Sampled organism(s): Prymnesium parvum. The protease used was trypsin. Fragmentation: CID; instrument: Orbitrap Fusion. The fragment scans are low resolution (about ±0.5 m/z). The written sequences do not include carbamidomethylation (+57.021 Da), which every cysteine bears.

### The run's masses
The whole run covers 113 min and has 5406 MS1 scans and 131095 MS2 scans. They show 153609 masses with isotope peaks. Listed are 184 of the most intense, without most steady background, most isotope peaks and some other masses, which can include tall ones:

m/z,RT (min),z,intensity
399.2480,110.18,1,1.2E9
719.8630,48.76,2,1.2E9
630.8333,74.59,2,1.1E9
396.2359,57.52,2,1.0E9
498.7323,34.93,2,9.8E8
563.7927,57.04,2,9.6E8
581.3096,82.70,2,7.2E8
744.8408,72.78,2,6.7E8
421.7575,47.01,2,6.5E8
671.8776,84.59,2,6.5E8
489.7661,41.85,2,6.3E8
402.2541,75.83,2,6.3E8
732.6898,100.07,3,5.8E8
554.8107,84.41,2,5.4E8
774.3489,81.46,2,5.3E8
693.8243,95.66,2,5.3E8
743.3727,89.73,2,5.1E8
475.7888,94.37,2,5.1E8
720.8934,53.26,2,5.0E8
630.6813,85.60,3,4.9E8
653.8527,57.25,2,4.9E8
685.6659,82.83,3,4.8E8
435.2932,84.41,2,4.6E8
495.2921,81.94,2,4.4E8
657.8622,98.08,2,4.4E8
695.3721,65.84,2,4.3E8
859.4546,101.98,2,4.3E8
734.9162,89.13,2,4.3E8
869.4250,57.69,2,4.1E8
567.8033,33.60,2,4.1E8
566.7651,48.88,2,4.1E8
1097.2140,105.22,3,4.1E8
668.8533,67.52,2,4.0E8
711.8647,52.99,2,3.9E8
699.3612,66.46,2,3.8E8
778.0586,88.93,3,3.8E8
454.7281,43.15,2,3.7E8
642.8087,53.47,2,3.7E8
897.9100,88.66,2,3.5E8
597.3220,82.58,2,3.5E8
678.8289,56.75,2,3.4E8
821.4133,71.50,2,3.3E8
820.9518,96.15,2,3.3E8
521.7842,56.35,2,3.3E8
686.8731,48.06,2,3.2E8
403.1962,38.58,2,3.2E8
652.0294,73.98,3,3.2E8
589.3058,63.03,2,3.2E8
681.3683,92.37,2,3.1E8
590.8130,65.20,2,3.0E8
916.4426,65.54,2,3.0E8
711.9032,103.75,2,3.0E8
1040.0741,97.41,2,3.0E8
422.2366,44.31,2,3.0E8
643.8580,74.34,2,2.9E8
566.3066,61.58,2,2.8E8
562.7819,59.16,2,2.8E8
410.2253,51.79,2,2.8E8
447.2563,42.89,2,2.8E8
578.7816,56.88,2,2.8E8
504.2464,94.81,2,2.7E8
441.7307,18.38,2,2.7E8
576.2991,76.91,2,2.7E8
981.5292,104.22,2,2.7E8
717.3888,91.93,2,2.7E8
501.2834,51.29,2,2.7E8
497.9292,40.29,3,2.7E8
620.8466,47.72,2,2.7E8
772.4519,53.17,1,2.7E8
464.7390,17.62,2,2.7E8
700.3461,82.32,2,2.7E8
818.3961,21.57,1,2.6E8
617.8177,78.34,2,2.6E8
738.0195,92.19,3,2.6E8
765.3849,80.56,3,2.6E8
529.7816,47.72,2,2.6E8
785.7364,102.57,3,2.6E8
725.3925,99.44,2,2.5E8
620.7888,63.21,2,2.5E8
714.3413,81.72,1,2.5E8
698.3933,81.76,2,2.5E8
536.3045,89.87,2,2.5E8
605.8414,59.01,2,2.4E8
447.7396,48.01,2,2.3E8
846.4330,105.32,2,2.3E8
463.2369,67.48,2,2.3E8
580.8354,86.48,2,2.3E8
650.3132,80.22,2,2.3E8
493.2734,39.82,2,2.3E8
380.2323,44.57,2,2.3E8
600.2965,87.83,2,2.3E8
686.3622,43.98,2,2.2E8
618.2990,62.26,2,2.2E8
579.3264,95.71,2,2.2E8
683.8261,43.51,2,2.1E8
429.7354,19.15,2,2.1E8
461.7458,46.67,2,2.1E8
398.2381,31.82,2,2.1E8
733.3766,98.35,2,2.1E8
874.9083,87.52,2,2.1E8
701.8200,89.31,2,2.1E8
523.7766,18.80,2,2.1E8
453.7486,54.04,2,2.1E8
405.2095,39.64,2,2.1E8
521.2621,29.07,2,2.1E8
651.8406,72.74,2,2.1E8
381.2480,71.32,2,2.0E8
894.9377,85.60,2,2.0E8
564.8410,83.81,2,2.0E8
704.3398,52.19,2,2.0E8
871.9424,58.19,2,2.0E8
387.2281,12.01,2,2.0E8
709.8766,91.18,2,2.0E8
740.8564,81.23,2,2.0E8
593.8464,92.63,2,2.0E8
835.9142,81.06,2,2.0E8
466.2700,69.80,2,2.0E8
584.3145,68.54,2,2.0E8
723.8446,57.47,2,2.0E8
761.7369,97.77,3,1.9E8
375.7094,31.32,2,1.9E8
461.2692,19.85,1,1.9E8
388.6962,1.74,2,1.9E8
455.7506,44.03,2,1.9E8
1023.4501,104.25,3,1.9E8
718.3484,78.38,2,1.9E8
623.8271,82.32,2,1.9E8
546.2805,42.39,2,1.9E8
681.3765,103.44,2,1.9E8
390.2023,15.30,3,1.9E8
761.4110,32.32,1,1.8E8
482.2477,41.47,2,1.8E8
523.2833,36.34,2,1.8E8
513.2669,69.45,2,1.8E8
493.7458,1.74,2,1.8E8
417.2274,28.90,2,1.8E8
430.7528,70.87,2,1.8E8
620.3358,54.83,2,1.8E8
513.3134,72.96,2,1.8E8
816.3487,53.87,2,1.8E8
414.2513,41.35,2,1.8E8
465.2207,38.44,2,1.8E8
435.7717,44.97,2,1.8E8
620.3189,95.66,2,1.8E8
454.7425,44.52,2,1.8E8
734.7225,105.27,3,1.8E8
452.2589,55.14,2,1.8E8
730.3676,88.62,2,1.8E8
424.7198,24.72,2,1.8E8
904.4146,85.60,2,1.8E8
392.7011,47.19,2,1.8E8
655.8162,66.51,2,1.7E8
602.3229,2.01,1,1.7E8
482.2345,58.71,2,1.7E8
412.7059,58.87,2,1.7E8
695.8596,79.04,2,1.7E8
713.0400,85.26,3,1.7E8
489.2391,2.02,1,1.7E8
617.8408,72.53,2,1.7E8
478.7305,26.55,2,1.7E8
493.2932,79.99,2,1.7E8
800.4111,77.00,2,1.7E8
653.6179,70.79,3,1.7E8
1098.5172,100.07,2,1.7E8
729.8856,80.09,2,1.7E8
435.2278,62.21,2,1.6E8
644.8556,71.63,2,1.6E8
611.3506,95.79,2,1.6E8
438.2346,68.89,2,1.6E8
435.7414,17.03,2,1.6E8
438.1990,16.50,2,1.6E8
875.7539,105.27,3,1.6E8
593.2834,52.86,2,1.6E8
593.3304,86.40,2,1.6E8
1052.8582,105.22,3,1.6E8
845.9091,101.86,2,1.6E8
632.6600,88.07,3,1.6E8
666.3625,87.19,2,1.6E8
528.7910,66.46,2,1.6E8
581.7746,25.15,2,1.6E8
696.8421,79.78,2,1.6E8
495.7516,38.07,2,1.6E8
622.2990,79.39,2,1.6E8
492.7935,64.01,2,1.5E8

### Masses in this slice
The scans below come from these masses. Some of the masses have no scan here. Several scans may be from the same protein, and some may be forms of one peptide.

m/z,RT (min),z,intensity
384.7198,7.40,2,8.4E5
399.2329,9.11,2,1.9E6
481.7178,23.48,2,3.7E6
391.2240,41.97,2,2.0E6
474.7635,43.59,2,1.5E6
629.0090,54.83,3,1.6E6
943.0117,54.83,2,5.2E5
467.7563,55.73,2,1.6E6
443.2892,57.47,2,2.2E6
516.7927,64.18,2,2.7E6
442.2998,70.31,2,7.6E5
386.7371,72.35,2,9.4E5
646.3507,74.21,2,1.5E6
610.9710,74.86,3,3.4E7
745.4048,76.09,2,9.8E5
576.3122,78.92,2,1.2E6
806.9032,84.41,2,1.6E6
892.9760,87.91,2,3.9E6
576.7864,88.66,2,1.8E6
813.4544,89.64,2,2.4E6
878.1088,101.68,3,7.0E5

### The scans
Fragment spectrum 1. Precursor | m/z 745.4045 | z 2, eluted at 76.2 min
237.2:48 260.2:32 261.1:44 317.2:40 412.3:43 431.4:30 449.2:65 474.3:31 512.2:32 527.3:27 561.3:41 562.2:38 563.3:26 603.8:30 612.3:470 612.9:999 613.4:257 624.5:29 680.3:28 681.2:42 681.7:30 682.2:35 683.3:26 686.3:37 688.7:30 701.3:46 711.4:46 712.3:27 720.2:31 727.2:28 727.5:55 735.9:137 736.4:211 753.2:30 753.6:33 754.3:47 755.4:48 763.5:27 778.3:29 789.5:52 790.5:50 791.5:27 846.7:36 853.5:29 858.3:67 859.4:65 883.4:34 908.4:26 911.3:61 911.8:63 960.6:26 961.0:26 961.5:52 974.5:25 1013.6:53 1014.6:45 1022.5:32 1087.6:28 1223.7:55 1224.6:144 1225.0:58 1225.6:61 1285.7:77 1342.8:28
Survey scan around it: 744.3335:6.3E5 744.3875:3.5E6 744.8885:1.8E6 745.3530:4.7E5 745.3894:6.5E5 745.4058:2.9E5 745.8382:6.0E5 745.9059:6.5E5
Matched peaks: 260.2 y2 +IK; 474.3 y4 +LT; 789.5 y7 +TTL; 846.7 y8 +G; 974.5 y9 +Q; 701.3 b7; 736.4 p-H2O(2+)
Likeliest peptide: LAEDSQGTTLLTIK, very likely
Source protein: Uncharacterized protein (AB1Y20_012737, A0AB34ILH2)

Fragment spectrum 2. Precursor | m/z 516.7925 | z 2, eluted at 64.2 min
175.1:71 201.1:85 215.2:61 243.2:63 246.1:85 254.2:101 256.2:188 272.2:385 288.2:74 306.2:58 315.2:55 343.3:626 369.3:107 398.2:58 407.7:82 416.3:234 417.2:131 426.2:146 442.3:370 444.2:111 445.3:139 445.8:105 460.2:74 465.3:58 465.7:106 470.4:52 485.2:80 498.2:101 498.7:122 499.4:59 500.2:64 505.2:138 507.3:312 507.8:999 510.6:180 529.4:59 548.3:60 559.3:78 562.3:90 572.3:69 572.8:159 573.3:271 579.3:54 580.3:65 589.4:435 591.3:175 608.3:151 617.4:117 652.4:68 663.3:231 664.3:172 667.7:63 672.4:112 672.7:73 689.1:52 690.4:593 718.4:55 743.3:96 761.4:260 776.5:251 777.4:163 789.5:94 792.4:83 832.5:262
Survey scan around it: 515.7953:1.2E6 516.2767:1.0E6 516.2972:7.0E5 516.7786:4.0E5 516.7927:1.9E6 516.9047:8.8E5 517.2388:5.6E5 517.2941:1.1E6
Matched peaks: 175.1 y1 +R; 442.3 y4 +VAP; 589.4 y5 +F; 690.4 y6 +T; 832.5 y8 +AA; 201.1 b2 +LS; 444.2 b5 +AAT; 591.3 b6 +F; 572.3 y5-NH3; 426.2 b5-H2O; 573.3 b6-H2O; 672.4 b7-H2O; 315.2 a4; 416.3 a5; 254.2 b3-H2O or y2-H2O; 272.2 y2 or b3; 343.3 y3 or b4; 761.4 y7 or b8; 507.8 p-H2O(2+)
Likeliest peptide: LSAATFVAPR, near certain
Source protein: Uncharacterized protein (AB1Y20_012737, A0AB34ILH2)

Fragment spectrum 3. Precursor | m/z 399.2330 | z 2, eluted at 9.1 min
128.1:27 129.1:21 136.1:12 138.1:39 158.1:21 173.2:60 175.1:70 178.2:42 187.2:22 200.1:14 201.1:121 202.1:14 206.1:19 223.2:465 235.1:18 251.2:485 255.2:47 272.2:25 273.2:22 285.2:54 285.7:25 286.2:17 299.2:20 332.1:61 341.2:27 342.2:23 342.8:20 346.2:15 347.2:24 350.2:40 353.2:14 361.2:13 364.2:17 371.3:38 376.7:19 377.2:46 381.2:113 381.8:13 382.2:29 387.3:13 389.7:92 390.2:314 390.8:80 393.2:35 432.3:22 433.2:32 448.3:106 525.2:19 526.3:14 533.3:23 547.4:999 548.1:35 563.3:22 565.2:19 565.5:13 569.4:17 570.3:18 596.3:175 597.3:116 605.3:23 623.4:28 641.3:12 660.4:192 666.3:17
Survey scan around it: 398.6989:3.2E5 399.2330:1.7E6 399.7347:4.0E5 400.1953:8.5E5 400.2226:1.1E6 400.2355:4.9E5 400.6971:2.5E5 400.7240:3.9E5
Matched peaks: 175.1 y1 +R; 448.3 y4 +SSV; 547.4 y5 +V; 660.4 y6 +I; 251.2 b2 +HI; 350.2 b3 +V; 623.4 b6 +SSV; 158.1 y1-NH3; 332.1 b3-H2O; 605.3 b6-H2O; 223.2 a2; 390.2 p-H2O(2+)
Likeliest peptide: HIVSSVR, likely
Source protein: Uncharacterized protein (AB1Y20_012737, A0AB34ILH2), if the peptide is right

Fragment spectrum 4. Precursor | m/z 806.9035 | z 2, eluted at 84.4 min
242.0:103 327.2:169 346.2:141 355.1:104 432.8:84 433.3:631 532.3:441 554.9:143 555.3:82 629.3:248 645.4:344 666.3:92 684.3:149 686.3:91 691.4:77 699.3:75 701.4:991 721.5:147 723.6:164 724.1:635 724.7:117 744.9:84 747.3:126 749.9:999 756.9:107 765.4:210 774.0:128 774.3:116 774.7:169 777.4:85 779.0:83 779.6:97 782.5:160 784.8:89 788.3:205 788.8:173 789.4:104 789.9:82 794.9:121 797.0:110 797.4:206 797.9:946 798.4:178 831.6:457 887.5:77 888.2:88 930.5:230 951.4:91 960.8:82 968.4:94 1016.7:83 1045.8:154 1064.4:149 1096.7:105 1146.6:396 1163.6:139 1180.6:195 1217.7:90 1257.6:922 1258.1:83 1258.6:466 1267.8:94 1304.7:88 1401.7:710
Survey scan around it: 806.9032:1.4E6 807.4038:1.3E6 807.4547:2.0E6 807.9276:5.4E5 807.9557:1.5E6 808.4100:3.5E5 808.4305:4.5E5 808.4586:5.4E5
Matched peaks: 346.2 y4; 433.3 y5 +S; 532.3 y6 +V; 645.4 y7 +L; 831.6 y8 +W; 930.5 y9 +V; 1146.6 y11 +TD; 1217.7 y12 +A; 1304.7 y13 +S; 1401.7 y14 +P; 701.4 y14(2+); 749.9 y15(2+) +P; 782.5 b8; 968.4 b9 +W; 1180.6 b11 +LV; 1267.8 b12 +S; 691.4 b14(2+) +GG; 666.3 b7-NH3; 765.4 b8-NH3; 951.4 b9-NH3; 1163.6 b11-NH3; 797.9 p-H2O(2+)
Likeliest peptide: NPPSATDVWLVSGGGR, near certain
Source protein: Uncharacterized protein (AB1Y20_012737, A0AB34ILH2)

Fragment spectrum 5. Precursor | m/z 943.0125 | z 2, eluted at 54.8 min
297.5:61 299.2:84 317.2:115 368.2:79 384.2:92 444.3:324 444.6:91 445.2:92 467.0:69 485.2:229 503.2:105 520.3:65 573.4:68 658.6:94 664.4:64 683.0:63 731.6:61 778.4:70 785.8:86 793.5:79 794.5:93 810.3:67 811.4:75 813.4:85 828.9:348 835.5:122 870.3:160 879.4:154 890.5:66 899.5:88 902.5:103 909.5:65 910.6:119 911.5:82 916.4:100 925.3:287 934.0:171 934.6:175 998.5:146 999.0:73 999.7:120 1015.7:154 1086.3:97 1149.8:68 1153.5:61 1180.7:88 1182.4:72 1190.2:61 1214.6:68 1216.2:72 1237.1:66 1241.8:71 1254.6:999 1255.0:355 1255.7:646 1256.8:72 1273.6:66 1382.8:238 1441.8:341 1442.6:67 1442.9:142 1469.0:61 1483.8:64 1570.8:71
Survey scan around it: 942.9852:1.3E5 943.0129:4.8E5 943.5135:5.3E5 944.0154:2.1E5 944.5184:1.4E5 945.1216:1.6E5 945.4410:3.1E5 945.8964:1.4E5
Matched peaks: 444.3 y4; 573.4 y5 +E; 902.5 y8 +ETV; 1015.7 y9 +I; 1254.6 y12 +PAA; 1382.8 y13 +K; 1483.8 y14 +T; 1570.8 y15 +S; 785.8 y15(2+); 835.5 y16(2+) +V; 503.2 b5; 1441.8 b14; 998.5 y9-NH3; 683.0 y13-H2O(2+); 384.2 b4-H2O; 485.2 b5-H2O; 934.0 p-H2O(2+); 1442.6 b14+i
Likeliest peptide: NTVSTKPAAIETVEPISK, near certain
Source protein: Uncharacterized protein (AB1Y20_012737, A0AB34ILH2)

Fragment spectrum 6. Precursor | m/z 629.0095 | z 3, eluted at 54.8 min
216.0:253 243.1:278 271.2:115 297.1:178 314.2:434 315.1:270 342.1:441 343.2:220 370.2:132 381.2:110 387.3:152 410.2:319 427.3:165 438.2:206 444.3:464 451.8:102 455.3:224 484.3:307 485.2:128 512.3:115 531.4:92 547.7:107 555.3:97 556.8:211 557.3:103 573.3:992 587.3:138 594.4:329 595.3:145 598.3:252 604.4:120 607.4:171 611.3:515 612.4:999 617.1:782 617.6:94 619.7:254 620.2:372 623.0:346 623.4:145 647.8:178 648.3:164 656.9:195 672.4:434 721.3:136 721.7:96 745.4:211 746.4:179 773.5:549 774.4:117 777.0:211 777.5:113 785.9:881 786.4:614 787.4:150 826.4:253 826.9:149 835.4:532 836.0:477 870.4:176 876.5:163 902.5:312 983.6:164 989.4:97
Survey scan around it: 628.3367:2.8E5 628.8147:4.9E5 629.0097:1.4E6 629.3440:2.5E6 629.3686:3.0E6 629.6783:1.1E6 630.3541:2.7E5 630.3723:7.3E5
The same neutral mass as scan 5, at another charge and at about the same time. Recurring here: scan 5's y4, y5, y8, y15(2+) and y16(2+).
Matched peaks: 444.3 y4; 573.3 y5 +E; 672.4 y6 +V; 773.5 y7 +T; 387.3 y7(2+); 902.5 y8 +E; 451.8 y8(2+); 785.9 y15(2+); 835.4 y16(2+) +V; 216.0 b2 +NT; 983.6 b10; 556.8 b11(2+) +E; 607.4 b12(2+) +T; 656.9 b13(2+) +V; 721.3 b14(2+) +E; 555.3 y5-H2O; 297.1 b3-H2O; 598.3 b12-H2O(2+); 826.4 b16(2+) or y16-H2O(2+); 870.4 b9 or b17(2+); 623.0 p-H2O(3+); 774.4 y7+i
Likeliest peptide: NTVSTKPAAIETVEPISK, near certain
Source protein: Uncharacterized protein (AB1Y20_012737, A0AB34ILH2)

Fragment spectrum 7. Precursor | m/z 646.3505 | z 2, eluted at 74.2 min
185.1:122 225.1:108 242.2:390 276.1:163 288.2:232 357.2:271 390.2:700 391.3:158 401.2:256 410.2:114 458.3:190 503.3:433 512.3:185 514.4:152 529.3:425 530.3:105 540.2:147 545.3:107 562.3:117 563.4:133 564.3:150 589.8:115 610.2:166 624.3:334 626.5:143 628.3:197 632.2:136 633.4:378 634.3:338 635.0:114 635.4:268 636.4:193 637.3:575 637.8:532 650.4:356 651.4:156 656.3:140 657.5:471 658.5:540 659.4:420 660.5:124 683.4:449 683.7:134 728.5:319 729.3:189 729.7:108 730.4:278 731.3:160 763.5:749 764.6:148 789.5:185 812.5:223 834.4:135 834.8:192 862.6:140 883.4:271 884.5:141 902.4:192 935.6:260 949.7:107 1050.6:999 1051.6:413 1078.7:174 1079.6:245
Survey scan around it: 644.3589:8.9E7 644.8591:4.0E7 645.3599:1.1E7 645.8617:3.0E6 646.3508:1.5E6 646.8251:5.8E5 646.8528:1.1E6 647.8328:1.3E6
Matched peaks: 276.1 y2 +TR; 390.2 y3 +N; 503.3 y4 +I; 650.4 y5 +F; 763.5 y6 +I; 834.4 y7 +A; 935.6 y8 +T; 1050.6 y9 +D; 589.8 y10(2+) +Q; 242.2 b2 +IQ; 357.2 b3 +D; 458.3 b4 +T; 529.3 b5 +A; 789.5 b7 +IF; 225.1 b2-NH3; 512.3 b5-NH3; 637.3 p-H2O(2+); 391.3 y3+i; 530.3 b5+i; 651.4 y5+i; 764.6 y6+i; 1051.6 y9+i
Likeliest peptide: IQDTAIFINTR, near certain
Source protein: Uncharacterized protein (AB1Y20_012737, A0AB34ILH2)

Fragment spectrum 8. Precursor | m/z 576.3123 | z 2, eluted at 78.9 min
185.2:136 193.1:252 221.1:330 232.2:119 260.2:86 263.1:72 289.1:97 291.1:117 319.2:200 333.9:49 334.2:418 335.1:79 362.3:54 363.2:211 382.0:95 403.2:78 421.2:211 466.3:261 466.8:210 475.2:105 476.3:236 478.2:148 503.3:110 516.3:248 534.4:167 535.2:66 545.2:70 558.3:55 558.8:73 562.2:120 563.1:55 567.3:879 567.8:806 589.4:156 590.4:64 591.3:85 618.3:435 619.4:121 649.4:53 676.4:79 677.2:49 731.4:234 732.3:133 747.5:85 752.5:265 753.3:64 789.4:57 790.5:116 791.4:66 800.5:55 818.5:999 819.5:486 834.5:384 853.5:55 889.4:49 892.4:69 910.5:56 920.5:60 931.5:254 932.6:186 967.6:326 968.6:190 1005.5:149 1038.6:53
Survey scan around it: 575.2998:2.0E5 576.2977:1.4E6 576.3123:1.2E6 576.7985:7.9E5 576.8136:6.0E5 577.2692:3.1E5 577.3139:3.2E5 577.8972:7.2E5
Matched peaks: 232.2 y2 +GR; 363.2 y3 +M; 476.3 y4 +L; 589.4 y5 +I; 752.5 y6 +Y; 853.5 y7 +T; 910.5 y8 +G; 967.6 y9 +G; 1038.6 y10 +A; 185.2 b2 +LA; 676.4 b7; 789.4 b8 +L; 920.5 b9 +M; 567.3 p-H2O(2+); 590.4 y5+i; 753.3 y6+i; 968.6 y9+i
Likeliest peptide: LAGGTYILMGR, near certain
Source protein: Uncharacterized protein (AB1Y20_012737, A0AB34ILH2)

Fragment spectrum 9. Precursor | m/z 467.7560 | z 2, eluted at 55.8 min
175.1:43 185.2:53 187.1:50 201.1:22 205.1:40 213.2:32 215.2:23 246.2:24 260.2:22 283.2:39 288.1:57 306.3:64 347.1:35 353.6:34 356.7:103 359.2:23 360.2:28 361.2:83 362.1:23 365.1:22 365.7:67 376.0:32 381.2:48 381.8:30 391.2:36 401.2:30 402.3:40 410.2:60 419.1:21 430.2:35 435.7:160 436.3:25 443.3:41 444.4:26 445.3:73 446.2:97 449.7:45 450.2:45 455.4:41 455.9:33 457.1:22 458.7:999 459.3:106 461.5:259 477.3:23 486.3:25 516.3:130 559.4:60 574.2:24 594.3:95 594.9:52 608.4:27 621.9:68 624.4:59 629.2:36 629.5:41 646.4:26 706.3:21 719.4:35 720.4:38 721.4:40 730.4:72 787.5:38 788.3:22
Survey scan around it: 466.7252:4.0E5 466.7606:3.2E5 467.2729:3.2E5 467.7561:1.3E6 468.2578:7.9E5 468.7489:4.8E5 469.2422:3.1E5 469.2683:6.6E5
Matched peaks: 175.1 y1 +R; 402.3 y3 +NL; 516.3 y4 +N; 730.4 y6 +TL; 787.5 y7 +G; 205.1 b2 +FG; 356.7 y6-H2O(2+); 187.1 b2-H2O; 401.2 b4-H2O; 458.7 p-H2O(2+)
Likeliest peptide: FGTLNNLR, near certain
Source protein: Uncharacterized protein (AB1Y20_012737, A0AB34ILH2)

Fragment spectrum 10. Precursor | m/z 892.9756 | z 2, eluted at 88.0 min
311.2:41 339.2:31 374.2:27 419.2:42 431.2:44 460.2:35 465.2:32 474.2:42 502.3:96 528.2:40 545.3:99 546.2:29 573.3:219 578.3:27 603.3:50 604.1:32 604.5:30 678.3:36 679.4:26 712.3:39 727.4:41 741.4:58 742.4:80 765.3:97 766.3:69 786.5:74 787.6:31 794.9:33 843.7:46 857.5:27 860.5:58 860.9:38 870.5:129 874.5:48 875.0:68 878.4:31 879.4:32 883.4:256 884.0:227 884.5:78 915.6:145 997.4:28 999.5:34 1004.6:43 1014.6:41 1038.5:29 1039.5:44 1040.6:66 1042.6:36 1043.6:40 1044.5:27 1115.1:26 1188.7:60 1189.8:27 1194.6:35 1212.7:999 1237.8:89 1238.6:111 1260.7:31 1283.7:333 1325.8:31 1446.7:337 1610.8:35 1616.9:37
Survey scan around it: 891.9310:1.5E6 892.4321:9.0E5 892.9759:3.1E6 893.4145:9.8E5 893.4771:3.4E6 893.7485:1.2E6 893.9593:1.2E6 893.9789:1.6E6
Matched peaks: 786.5 y7; 915.6 y8 +E; 1014.6 y9 +V; 1212.7 y11 +PT; 1283.7 y12 +A; 1446.7 y13 +Y; 1616.9 y15 +GI; 857.5 y16(2+) +P; 339.2 b4; 502.3 b5 +Y; 573.3 b6 +A; 870.5 b9 +PTV; 999.5 b10 +E; 1610.8 b16; 1038.5 b11-H2O; 311.2 a4; 474.2 a5; 545.3 a6; 884.0 p-H2O(2+); 787.6 y7+i
Likeliest peptide: APGIYAPTVEGQELAIR, near certain
Source protein: Uncharacterized protein (AB1Y20_012737, A0AB34ILH2)

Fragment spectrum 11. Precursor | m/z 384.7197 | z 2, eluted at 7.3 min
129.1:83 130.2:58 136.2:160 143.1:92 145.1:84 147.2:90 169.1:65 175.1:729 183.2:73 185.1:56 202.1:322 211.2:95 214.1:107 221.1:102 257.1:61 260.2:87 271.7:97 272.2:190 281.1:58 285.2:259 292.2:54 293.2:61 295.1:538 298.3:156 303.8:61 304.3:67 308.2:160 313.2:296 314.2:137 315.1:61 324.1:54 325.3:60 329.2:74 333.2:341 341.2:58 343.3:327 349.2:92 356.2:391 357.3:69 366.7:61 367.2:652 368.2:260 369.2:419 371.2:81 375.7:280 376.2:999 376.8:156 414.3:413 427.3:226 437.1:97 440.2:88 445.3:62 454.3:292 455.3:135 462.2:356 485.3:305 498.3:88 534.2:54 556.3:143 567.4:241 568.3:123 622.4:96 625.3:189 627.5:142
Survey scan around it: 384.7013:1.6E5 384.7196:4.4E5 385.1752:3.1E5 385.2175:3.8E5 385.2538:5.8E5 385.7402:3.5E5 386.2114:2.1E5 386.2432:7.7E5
Matched peaks: 147.2 y1 +K; 260.2 y2 +L; 454.3 y4 +GH; 567.4 y5 +I; 341.2 y6(2+) +N; 202.1 b2 +SN; 622.4 b6; 129.1 y1-H2O; 185.1 b2-NH3; 298.3 b3-NH3; 375.7 p-H2O(2+)
Likeliest peptide: SNIGHLK, very likely
Source protein: Uncharacterized protein (AB1Y20_012737, A0AB34ILH2)

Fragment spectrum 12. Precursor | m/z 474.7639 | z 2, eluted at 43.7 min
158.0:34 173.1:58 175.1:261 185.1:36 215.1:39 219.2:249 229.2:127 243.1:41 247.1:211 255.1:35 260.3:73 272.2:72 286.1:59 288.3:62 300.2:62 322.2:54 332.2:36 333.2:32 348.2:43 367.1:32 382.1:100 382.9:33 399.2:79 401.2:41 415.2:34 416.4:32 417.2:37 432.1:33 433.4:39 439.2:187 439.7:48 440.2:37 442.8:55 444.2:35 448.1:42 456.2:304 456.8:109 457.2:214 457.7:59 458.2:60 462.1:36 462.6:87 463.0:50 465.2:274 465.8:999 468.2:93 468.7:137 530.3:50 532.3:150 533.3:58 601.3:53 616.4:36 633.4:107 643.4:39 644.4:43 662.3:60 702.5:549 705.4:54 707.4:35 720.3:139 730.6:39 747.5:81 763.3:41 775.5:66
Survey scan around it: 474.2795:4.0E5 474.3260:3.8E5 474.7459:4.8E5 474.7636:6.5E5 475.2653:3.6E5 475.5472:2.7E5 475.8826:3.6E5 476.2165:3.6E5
Matched peaks: 175.1 y1 +R; 288.3 y2 +L; 530.3 y4 +NQ; 601.3 y5 +A; 702.5 y6 +T; 247.1 b2 +FV; 348.2 b3 +T; 229.2 b2-H2O; 643.4 b6-H2O; 644.4 b6-NH3; 219.2 a2; 633.4 a6; 465.8 p-H2O(2+)
Likeliest peptide: FVTANQLR, near certain
Source protein: Uncharacterized protein (AB1Y20_012737, A0AB34ILH2)

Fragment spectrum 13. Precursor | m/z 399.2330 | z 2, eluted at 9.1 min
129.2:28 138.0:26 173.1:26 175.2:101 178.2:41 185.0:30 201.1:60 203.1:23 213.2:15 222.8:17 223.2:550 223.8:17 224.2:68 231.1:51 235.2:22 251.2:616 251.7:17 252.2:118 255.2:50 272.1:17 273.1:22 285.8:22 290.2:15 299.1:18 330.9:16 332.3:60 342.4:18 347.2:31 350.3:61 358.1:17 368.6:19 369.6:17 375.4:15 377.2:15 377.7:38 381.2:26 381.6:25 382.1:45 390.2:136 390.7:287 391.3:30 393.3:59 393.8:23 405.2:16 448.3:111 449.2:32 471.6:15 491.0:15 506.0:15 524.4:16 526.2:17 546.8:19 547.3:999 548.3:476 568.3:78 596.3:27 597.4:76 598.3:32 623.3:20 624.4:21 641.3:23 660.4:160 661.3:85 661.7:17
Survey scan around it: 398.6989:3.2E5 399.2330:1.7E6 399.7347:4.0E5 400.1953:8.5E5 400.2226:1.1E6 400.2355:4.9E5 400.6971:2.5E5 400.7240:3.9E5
Matched peaks: 175.2 y1 +R; 448.3 y4 +SSV; 547.3 y5 +V; 660.4 y6 +I; 251.2 b2 +HI; 350.3 b3 +V; 623.3 b6 +SSV; 332.3 b3-H2O; 223.2 a2; 390.2 p-H2O(2+); 449.2 y4+i; 548.3 y5+i; 661.3 y6+i
Likeliest peptide: HIVSSVR, toss-up
Source protein: Uncharacterized protein (AB1Y20_012737, A0AB34ILH2), if the peptide is right

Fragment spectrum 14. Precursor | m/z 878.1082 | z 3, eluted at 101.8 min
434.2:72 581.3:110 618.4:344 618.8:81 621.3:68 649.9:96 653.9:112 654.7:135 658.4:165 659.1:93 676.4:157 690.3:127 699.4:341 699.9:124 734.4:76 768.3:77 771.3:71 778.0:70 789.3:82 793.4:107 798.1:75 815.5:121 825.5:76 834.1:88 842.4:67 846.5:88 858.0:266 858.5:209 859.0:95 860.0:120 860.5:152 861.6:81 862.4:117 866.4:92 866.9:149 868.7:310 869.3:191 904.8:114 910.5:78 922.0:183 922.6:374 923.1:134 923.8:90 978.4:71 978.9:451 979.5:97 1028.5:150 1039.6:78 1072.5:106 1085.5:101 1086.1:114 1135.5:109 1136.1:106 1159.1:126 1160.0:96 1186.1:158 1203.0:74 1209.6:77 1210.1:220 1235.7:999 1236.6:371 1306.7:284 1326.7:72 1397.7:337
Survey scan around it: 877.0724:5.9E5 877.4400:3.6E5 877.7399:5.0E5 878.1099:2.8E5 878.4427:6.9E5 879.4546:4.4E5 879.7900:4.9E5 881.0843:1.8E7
Matched peaks: 434.2 y4; 581.3 y5 +F; 910.5 y8 +DLT; 1235.7 y11 +PEV; 618.4 y11(2+); 1306.7 y12 +A; 653.9 y12(2+); 789.3 y15(2+) +LSA; 1039.6 y20(2+); 869.3 b8; 1326.7 b13; 1397.7 b14 +A; 699.4 b14(2+); 1135.5 b22(2+); 690.3 b14-H2O(2+); 1236.6 y11+i
Likeliest peptide: VRPDSSVQDALSAAPEVDLTFASTR, very likely
Source protein: Uncharacterized protein (AB1Y20_012737, A0AB34ILH2)

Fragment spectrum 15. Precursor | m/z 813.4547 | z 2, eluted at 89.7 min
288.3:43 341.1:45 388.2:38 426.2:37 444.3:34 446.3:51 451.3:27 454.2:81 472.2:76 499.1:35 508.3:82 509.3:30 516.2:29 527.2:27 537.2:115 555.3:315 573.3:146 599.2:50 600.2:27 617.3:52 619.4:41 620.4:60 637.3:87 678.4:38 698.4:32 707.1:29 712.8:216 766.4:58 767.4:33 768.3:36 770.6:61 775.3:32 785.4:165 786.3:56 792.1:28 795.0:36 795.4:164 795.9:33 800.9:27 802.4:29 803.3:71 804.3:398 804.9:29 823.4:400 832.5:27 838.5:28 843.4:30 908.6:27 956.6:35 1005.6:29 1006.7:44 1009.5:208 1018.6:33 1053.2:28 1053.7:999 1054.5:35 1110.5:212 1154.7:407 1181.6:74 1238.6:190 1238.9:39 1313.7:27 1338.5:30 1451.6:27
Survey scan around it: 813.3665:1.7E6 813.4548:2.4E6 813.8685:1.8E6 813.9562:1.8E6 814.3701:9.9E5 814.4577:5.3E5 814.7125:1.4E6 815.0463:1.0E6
Matched peaks: 770.6 y8; 956.6 y10 +GE; 1053.7 y11 +P; 1154.7 y12 +T; 472.2 b5; 573.3 b6 +T; 341.1 b4-H2O; 454.2 b5-H2O; 555.3 b6-H2O; 838.5 b9-H2O; 444.3 a5; 804.3 p-H2O(2+)
Likeliest peptide: ETAGLTPGEGGAILVLK, very likely
Source protein: Uncharacterized protein (AB1Y20_012737, A0AB34ILH2)

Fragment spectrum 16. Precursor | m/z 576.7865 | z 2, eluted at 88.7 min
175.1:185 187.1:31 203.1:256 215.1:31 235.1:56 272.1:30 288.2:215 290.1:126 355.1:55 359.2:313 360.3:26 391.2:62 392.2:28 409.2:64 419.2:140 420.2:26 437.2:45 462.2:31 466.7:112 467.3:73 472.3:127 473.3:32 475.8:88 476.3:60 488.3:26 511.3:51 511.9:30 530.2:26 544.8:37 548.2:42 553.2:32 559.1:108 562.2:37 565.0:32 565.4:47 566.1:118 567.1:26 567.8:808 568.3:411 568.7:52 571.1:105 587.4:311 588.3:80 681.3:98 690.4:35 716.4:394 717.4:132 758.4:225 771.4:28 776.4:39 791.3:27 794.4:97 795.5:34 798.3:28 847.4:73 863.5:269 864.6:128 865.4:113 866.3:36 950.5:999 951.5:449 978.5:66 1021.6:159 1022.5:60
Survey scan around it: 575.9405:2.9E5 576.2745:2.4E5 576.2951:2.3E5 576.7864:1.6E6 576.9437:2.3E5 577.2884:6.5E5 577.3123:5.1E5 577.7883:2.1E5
Matched peaks: 288.2 y2 +LR; 359.2 y3 +A; 472.3 y4 +L; 587.4 y5 +D; 716.4 y6 +E; 863.5 y7 +F; 950.5 y8 +S; 475.8 y8(2+); 1021.6 y9 +A; 511.3 y9(2+); 203.1 b2 +MA; 290.1 b3 +S; 437.2 b4 +F; 566.1 b5 +E; 681.3 b6 +D; 794.4 b7 +L; 865.4 b8 +A; 978.5 b9 +L; 466.7 y8-H2O(2+); 272.1 b3-H2O; 419.2 b4-H2O; 548.2 b5-H2O; 776.4 b7-H2O; 847.4 b8-H2O; 409.2 a4; 175.1 y1 or a2; 567.8 p-H2O(2+); 360.3 y3+i; 473.3 y4+i; 567.1 b5+i; 588.3 y5+i; 717.4 y6+i; 795.5 b7+i; 864.6 y7+i; 866.3 b8+i; 951.5 y8+i; 1022.5 y9+i
Likeliest peptide: MASFEDLALR, near certain
Source protein: Uncharacterized protein (AB1Y20_012737, A0AB34ILH2)

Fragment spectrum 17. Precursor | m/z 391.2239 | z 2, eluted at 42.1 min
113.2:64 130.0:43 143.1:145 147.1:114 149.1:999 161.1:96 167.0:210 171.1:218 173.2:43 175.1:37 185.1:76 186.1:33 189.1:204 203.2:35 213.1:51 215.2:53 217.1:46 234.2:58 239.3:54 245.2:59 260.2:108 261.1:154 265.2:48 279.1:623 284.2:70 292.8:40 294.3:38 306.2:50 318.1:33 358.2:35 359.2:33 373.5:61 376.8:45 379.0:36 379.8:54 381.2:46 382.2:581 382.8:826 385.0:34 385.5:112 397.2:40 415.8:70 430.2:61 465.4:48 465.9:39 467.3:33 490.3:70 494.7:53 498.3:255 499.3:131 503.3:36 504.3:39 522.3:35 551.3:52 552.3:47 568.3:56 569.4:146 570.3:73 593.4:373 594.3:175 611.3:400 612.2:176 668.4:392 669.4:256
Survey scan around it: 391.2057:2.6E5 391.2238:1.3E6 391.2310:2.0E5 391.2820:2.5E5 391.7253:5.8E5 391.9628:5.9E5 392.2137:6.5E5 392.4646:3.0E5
Matched peaks: 147.1 y1 +K; 234.2 y2 +S; 397.2 y3 +Y; 498.3 y4 +T; 611.3 y5 +L; 668.4 y6 +G; 171.1 b2 +LG; 284.2 b3 +L; 143.1 a2; 382.2 p-H2O(2+); 612.2 y5+i
Likeliest peptide: LGLTYSK, near certain
Source protein: Uncharacterized protein (AB1Y20_012737, A0AB34ILH2)

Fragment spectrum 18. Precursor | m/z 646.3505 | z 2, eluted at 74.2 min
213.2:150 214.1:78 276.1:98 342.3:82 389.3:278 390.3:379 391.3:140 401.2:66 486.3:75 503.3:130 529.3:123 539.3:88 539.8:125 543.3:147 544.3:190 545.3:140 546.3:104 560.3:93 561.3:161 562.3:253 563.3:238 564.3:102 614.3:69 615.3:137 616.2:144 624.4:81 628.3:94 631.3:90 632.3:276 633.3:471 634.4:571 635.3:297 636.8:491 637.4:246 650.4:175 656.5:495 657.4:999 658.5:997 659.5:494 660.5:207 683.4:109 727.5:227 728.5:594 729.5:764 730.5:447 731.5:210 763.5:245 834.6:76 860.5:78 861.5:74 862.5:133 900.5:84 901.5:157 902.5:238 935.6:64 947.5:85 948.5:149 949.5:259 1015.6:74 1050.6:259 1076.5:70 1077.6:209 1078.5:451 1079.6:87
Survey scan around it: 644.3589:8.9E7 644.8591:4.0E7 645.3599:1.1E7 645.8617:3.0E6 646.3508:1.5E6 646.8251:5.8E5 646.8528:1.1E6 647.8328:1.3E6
The same precursor as scan 7 and at about the same time. Shared peaks include scan 7's y2, y3, y4, y5, y6, y7, y8 and y9.
Matched peaks: 276.1 y2 +TR; 390.3 y3 +N; 503.3 y4 +I; 650.4 y5 +F; 763.5 y6 +I; 834.6 y7 +A; 935.6 y8 +T; 1050.6 y9 +D; 529.3 b5; 902.5 b8 +IFI; 486.3 y4-NH3; 624.4 b6-H2O; 614.3 a6; 636.8 p-H2O(2+); 391.3 y3+i
Likeliest peptide: IQDTAIFINTR, near certain
Source protein: Uncharacterized protein (AB1Y20_012737, A0AB34ILH2)

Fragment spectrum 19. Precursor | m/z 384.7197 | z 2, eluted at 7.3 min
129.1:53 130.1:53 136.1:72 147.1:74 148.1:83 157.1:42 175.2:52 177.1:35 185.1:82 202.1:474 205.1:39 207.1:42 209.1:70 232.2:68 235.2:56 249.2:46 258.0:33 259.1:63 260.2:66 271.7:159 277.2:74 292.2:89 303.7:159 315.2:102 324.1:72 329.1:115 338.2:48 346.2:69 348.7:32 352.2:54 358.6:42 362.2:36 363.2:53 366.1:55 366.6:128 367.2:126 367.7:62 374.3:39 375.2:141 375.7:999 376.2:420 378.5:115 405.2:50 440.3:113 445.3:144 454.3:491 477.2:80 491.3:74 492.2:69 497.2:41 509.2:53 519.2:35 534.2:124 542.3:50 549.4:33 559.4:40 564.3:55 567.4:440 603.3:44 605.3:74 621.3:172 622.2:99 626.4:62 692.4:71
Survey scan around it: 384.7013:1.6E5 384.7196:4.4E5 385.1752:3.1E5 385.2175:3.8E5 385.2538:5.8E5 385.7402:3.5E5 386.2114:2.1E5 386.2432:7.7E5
The same precursor as scan 11 and at about the same time. Shared peaks include scan 11's b2, y1, y2, y4 and y5.
Matched peaks: 147.1 y1 +K; 260.2 y2 +L; 454.3 y4 +GH; 567.4 y5 +I; 202.1 b2 +SN; 315.2 b3 +I; 509.2 b5 +GH; 129.1 y1-H2O; 130.1 y1-NH3; 185.1 b2-NH3; 491.3 b5-H2O; 605.3 b6-NH3; 375.7 p-H2O(2+)
Likeliest peptide: SNIGHLK, very likely
Source protein: Uncharacterized protein (AB1Y20_012737, A0AB34ILH2)

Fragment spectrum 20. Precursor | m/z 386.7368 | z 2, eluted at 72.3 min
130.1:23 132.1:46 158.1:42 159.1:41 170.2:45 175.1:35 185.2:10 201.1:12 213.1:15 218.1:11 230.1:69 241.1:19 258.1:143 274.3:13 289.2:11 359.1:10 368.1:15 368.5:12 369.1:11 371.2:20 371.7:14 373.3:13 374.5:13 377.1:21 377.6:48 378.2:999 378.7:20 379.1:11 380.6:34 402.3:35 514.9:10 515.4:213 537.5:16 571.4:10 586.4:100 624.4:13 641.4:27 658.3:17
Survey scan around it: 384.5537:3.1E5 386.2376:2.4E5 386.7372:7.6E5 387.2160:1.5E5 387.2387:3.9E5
Matched peaks: 402.3 y4; 515.4 y5 +L; 586.4 y6 +A; 258.1 b2 +WA; 371.2 b3 +L; 130.1 y1-NH3; 230.1 a2; 378.2 p-H2O(2+)
Likeliest peptide: WALLAAK, near certain
Source protein: Uncharacterized protein (AB1Y20_012737, A0AB34ILH2)

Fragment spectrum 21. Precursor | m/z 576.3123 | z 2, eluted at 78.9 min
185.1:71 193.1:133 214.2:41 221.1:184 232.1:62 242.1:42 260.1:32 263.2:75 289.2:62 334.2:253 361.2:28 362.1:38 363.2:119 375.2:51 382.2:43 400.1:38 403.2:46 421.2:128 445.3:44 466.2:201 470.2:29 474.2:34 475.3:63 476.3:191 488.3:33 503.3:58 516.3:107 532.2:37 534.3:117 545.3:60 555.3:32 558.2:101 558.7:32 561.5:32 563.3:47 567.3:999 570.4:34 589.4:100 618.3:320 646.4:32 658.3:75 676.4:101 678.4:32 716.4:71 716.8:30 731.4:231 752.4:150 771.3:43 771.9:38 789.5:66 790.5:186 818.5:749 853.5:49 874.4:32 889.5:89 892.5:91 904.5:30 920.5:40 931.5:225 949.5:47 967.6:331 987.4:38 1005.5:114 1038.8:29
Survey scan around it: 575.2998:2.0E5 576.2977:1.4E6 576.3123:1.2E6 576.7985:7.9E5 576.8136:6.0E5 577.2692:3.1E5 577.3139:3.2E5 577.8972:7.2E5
Same precursor as scan 8 and at about the same time. Recurring here: scan 8's b9, y2, y3, y4, y5, y6, y7 and y9.
Matched peaks: 232.1 y2 +GR; 363.2 y3 +M; 476.3 y4 +L; 589.4 y5 +I; 752.4 y6 +Y; 853.5 y7 +T; 967.6 y9 +GG; 185.1 b2 +LA; 242.1 b3 +G; 400.1 b5 +GT; 563.3 b6 +Y; 676.4 b7 +I; 789.5 b8 +L; 920.5 b9 +M; 382.2 b5-H2O; 545.3 b6-H2O; 658.3 b7-H2O; 892.5 y8-H2O or a9; 567.3 p-H2O(2+)
Likeliest peptide: LAGGTYILMGR, near certain
Source protein: Uncharacterized protein (AB1Y20_012737, A0AB34ILH2)

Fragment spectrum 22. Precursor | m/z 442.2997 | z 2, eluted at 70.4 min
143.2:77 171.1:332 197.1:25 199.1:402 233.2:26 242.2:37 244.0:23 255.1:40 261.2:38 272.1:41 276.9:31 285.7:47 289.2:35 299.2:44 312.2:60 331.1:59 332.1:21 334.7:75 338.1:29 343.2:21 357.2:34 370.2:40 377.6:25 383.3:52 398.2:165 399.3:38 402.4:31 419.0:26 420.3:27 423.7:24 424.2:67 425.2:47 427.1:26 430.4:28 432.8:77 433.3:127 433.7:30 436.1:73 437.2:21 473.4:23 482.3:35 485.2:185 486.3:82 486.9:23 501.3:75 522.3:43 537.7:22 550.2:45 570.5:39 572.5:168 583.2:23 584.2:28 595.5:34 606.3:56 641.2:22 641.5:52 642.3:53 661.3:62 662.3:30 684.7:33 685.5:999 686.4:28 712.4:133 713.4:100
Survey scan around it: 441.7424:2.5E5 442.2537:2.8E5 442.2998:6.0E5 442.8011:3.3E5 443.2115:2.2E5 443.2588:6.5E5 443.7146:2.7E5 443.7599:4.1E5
Matched peaks: 289.2 y3 +AAK; 402.4 y4 +L; 501.3 y5 +V; 572.5 y6 +A; 685.5 y7 +L; 199.1 b2 +VV; 312.2 b3 +L; 383.3 b4 +A; 482.3 b5 +V; 595.5 b6 +L; 272.1 y3-NH3; 171.1 a2; 433.3 p-H2O(2+); 686.4 y7+i
Likeliest peptide: VVLAVLAAK, near certain
Source protein: Uncharacterized protein (AB1Y20_012737, A0AB34ILH2)

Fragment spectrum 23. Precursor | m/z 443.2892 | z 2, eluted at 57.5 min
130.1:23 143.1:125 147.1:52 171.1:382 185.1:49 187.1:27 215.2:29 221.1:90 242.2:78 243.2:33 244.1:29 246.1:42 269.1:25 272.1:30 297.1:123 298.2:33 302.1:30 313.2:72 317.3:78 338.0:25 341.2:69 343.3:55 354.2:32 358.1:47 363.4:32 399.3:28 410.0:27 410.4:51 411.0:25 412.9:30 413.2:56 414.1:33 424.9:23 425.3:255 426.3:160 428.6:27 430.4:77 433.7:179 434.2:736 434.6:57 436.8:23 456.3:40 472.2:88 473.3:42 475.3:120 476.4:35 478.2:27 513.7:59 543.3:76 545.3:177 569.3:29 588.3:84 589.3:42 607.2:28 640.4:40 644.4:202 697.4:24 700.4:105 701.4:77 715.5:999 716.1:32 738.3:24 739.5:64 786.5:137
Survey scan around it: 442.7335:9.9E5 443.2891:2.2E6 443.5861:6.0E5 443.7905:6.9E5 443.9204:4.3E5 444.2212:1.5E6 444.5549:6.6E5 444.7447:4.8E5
Matched peaks: 147.1 y1 +K; 246.1 y2 +V; 317.3 y3 +A; 543.3 y5 +LL; 644.4 y6 +T; 715.5 y7 +A; 786.5 y8 +A; 171.1 b2 +VA; 242.2 b3 +A; 343.3 b4 +T; 456.3 b5 +L; 569.3 b6 +L; 640.4 b7 +A; 739.5 b8 +V; 130.1 y1-NH3; 143.1 a2; 434.2 p-H2O(2+)
Likeliest peptide: VAATLLAVK, near certain
Source protein: Uncharacterized protein (AB1Y20_012737, A0AB34ILH2)

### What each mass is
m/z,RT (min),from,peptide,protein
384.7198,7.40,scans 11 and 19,SNIGHLK,Uncharacterized protein (A0AB34ILH2)
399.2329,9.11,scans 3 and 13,HIVSSVR (uncertain),"Uncharacterized protein (A0AB34ILH2), if the peptide is right"
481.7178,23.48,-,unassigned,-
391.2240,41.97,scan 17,LGLTYSK,Uncharacterized protein (A0AB34ILH2)
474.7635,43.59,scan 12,FVTANQLR,Uncharacterized protein (A0AB34ILH2)
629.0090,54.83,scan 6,NTVSTKPAAIETVEPISK,Uncharacterized protein (A0AB34ILH2)
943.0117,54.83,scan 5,NTVSTKPAAIETVEPISK,Uncharacterized protein (A0AB34ILH2)
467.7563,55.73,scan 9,FGTLNNLR,Uncharacterized protein (A0AB34ILH2)
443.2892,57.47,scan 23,VAATLLAVK,Uncharacterized protein (A0AB34ILH2)
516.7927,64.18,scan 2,LSAATFVAPR,Uncharacterized protein (A0AB34ILH2)
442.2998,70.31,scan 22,VVLAVLAAK,Uncharacterized protein (A0AB34ILH2)
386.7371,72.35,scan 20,WALLAAK,Uncharacterized protein (A0AB34ILH2)
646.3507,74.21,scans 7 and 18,IQDTAIFINTR,Uncharacterized protein (A0AB34ILH2)
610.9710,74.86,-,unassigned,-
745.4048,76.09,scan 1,LAEDSQGTTLLTIK,Uncharacterized protein (A0AB34ILH2)
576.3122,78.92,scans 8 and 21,LAGGTYILMGR,Uncharacterized protein (A0AB34ILH2)
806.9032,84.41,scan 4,NPPSATDVWLVSGGGR,Uncharacterized protein (A0AB34ILH2)
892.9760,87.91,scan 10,APGIYAPTVEGQELAIR,Uncharacterized protein (A0AB34ILH2)
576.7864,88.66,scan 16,MASFEDLALR,Uncharacterized protein (A0AB34ILH2)
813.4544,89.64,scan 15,ETAGLTPGEGGAILVLK,Uncharacterized protein (A0AB34ILH2)
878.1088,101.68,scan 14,VRPDSSVQDALSAAPEVDLTFASTR,Uncharacterized protein (A0AB34ILH2)

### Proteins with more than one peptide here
- Scans 1, 2, 4, 5, 6, 7, 8, 9, 10, 11, 12, 14, 15, 16, 17, 18, 19, 20, 21, 22 and 23: 17 peptides of Uncharacterized protein (AB1Y20_012737, A0AB34ILH2). These scans cover residues 45-54, 397-413, 473-479, 517-527, 628-635, 1062-1071, 1148-1165, 1184-1208, 1216-1222, 1311-1317, 1449-1464, 1478-1488, 1573-1581, 1827-1840, 2310-2326, 2524-2531 and 2758-2766 of its 6388 residues. Scans 3 and 13 may belong here too.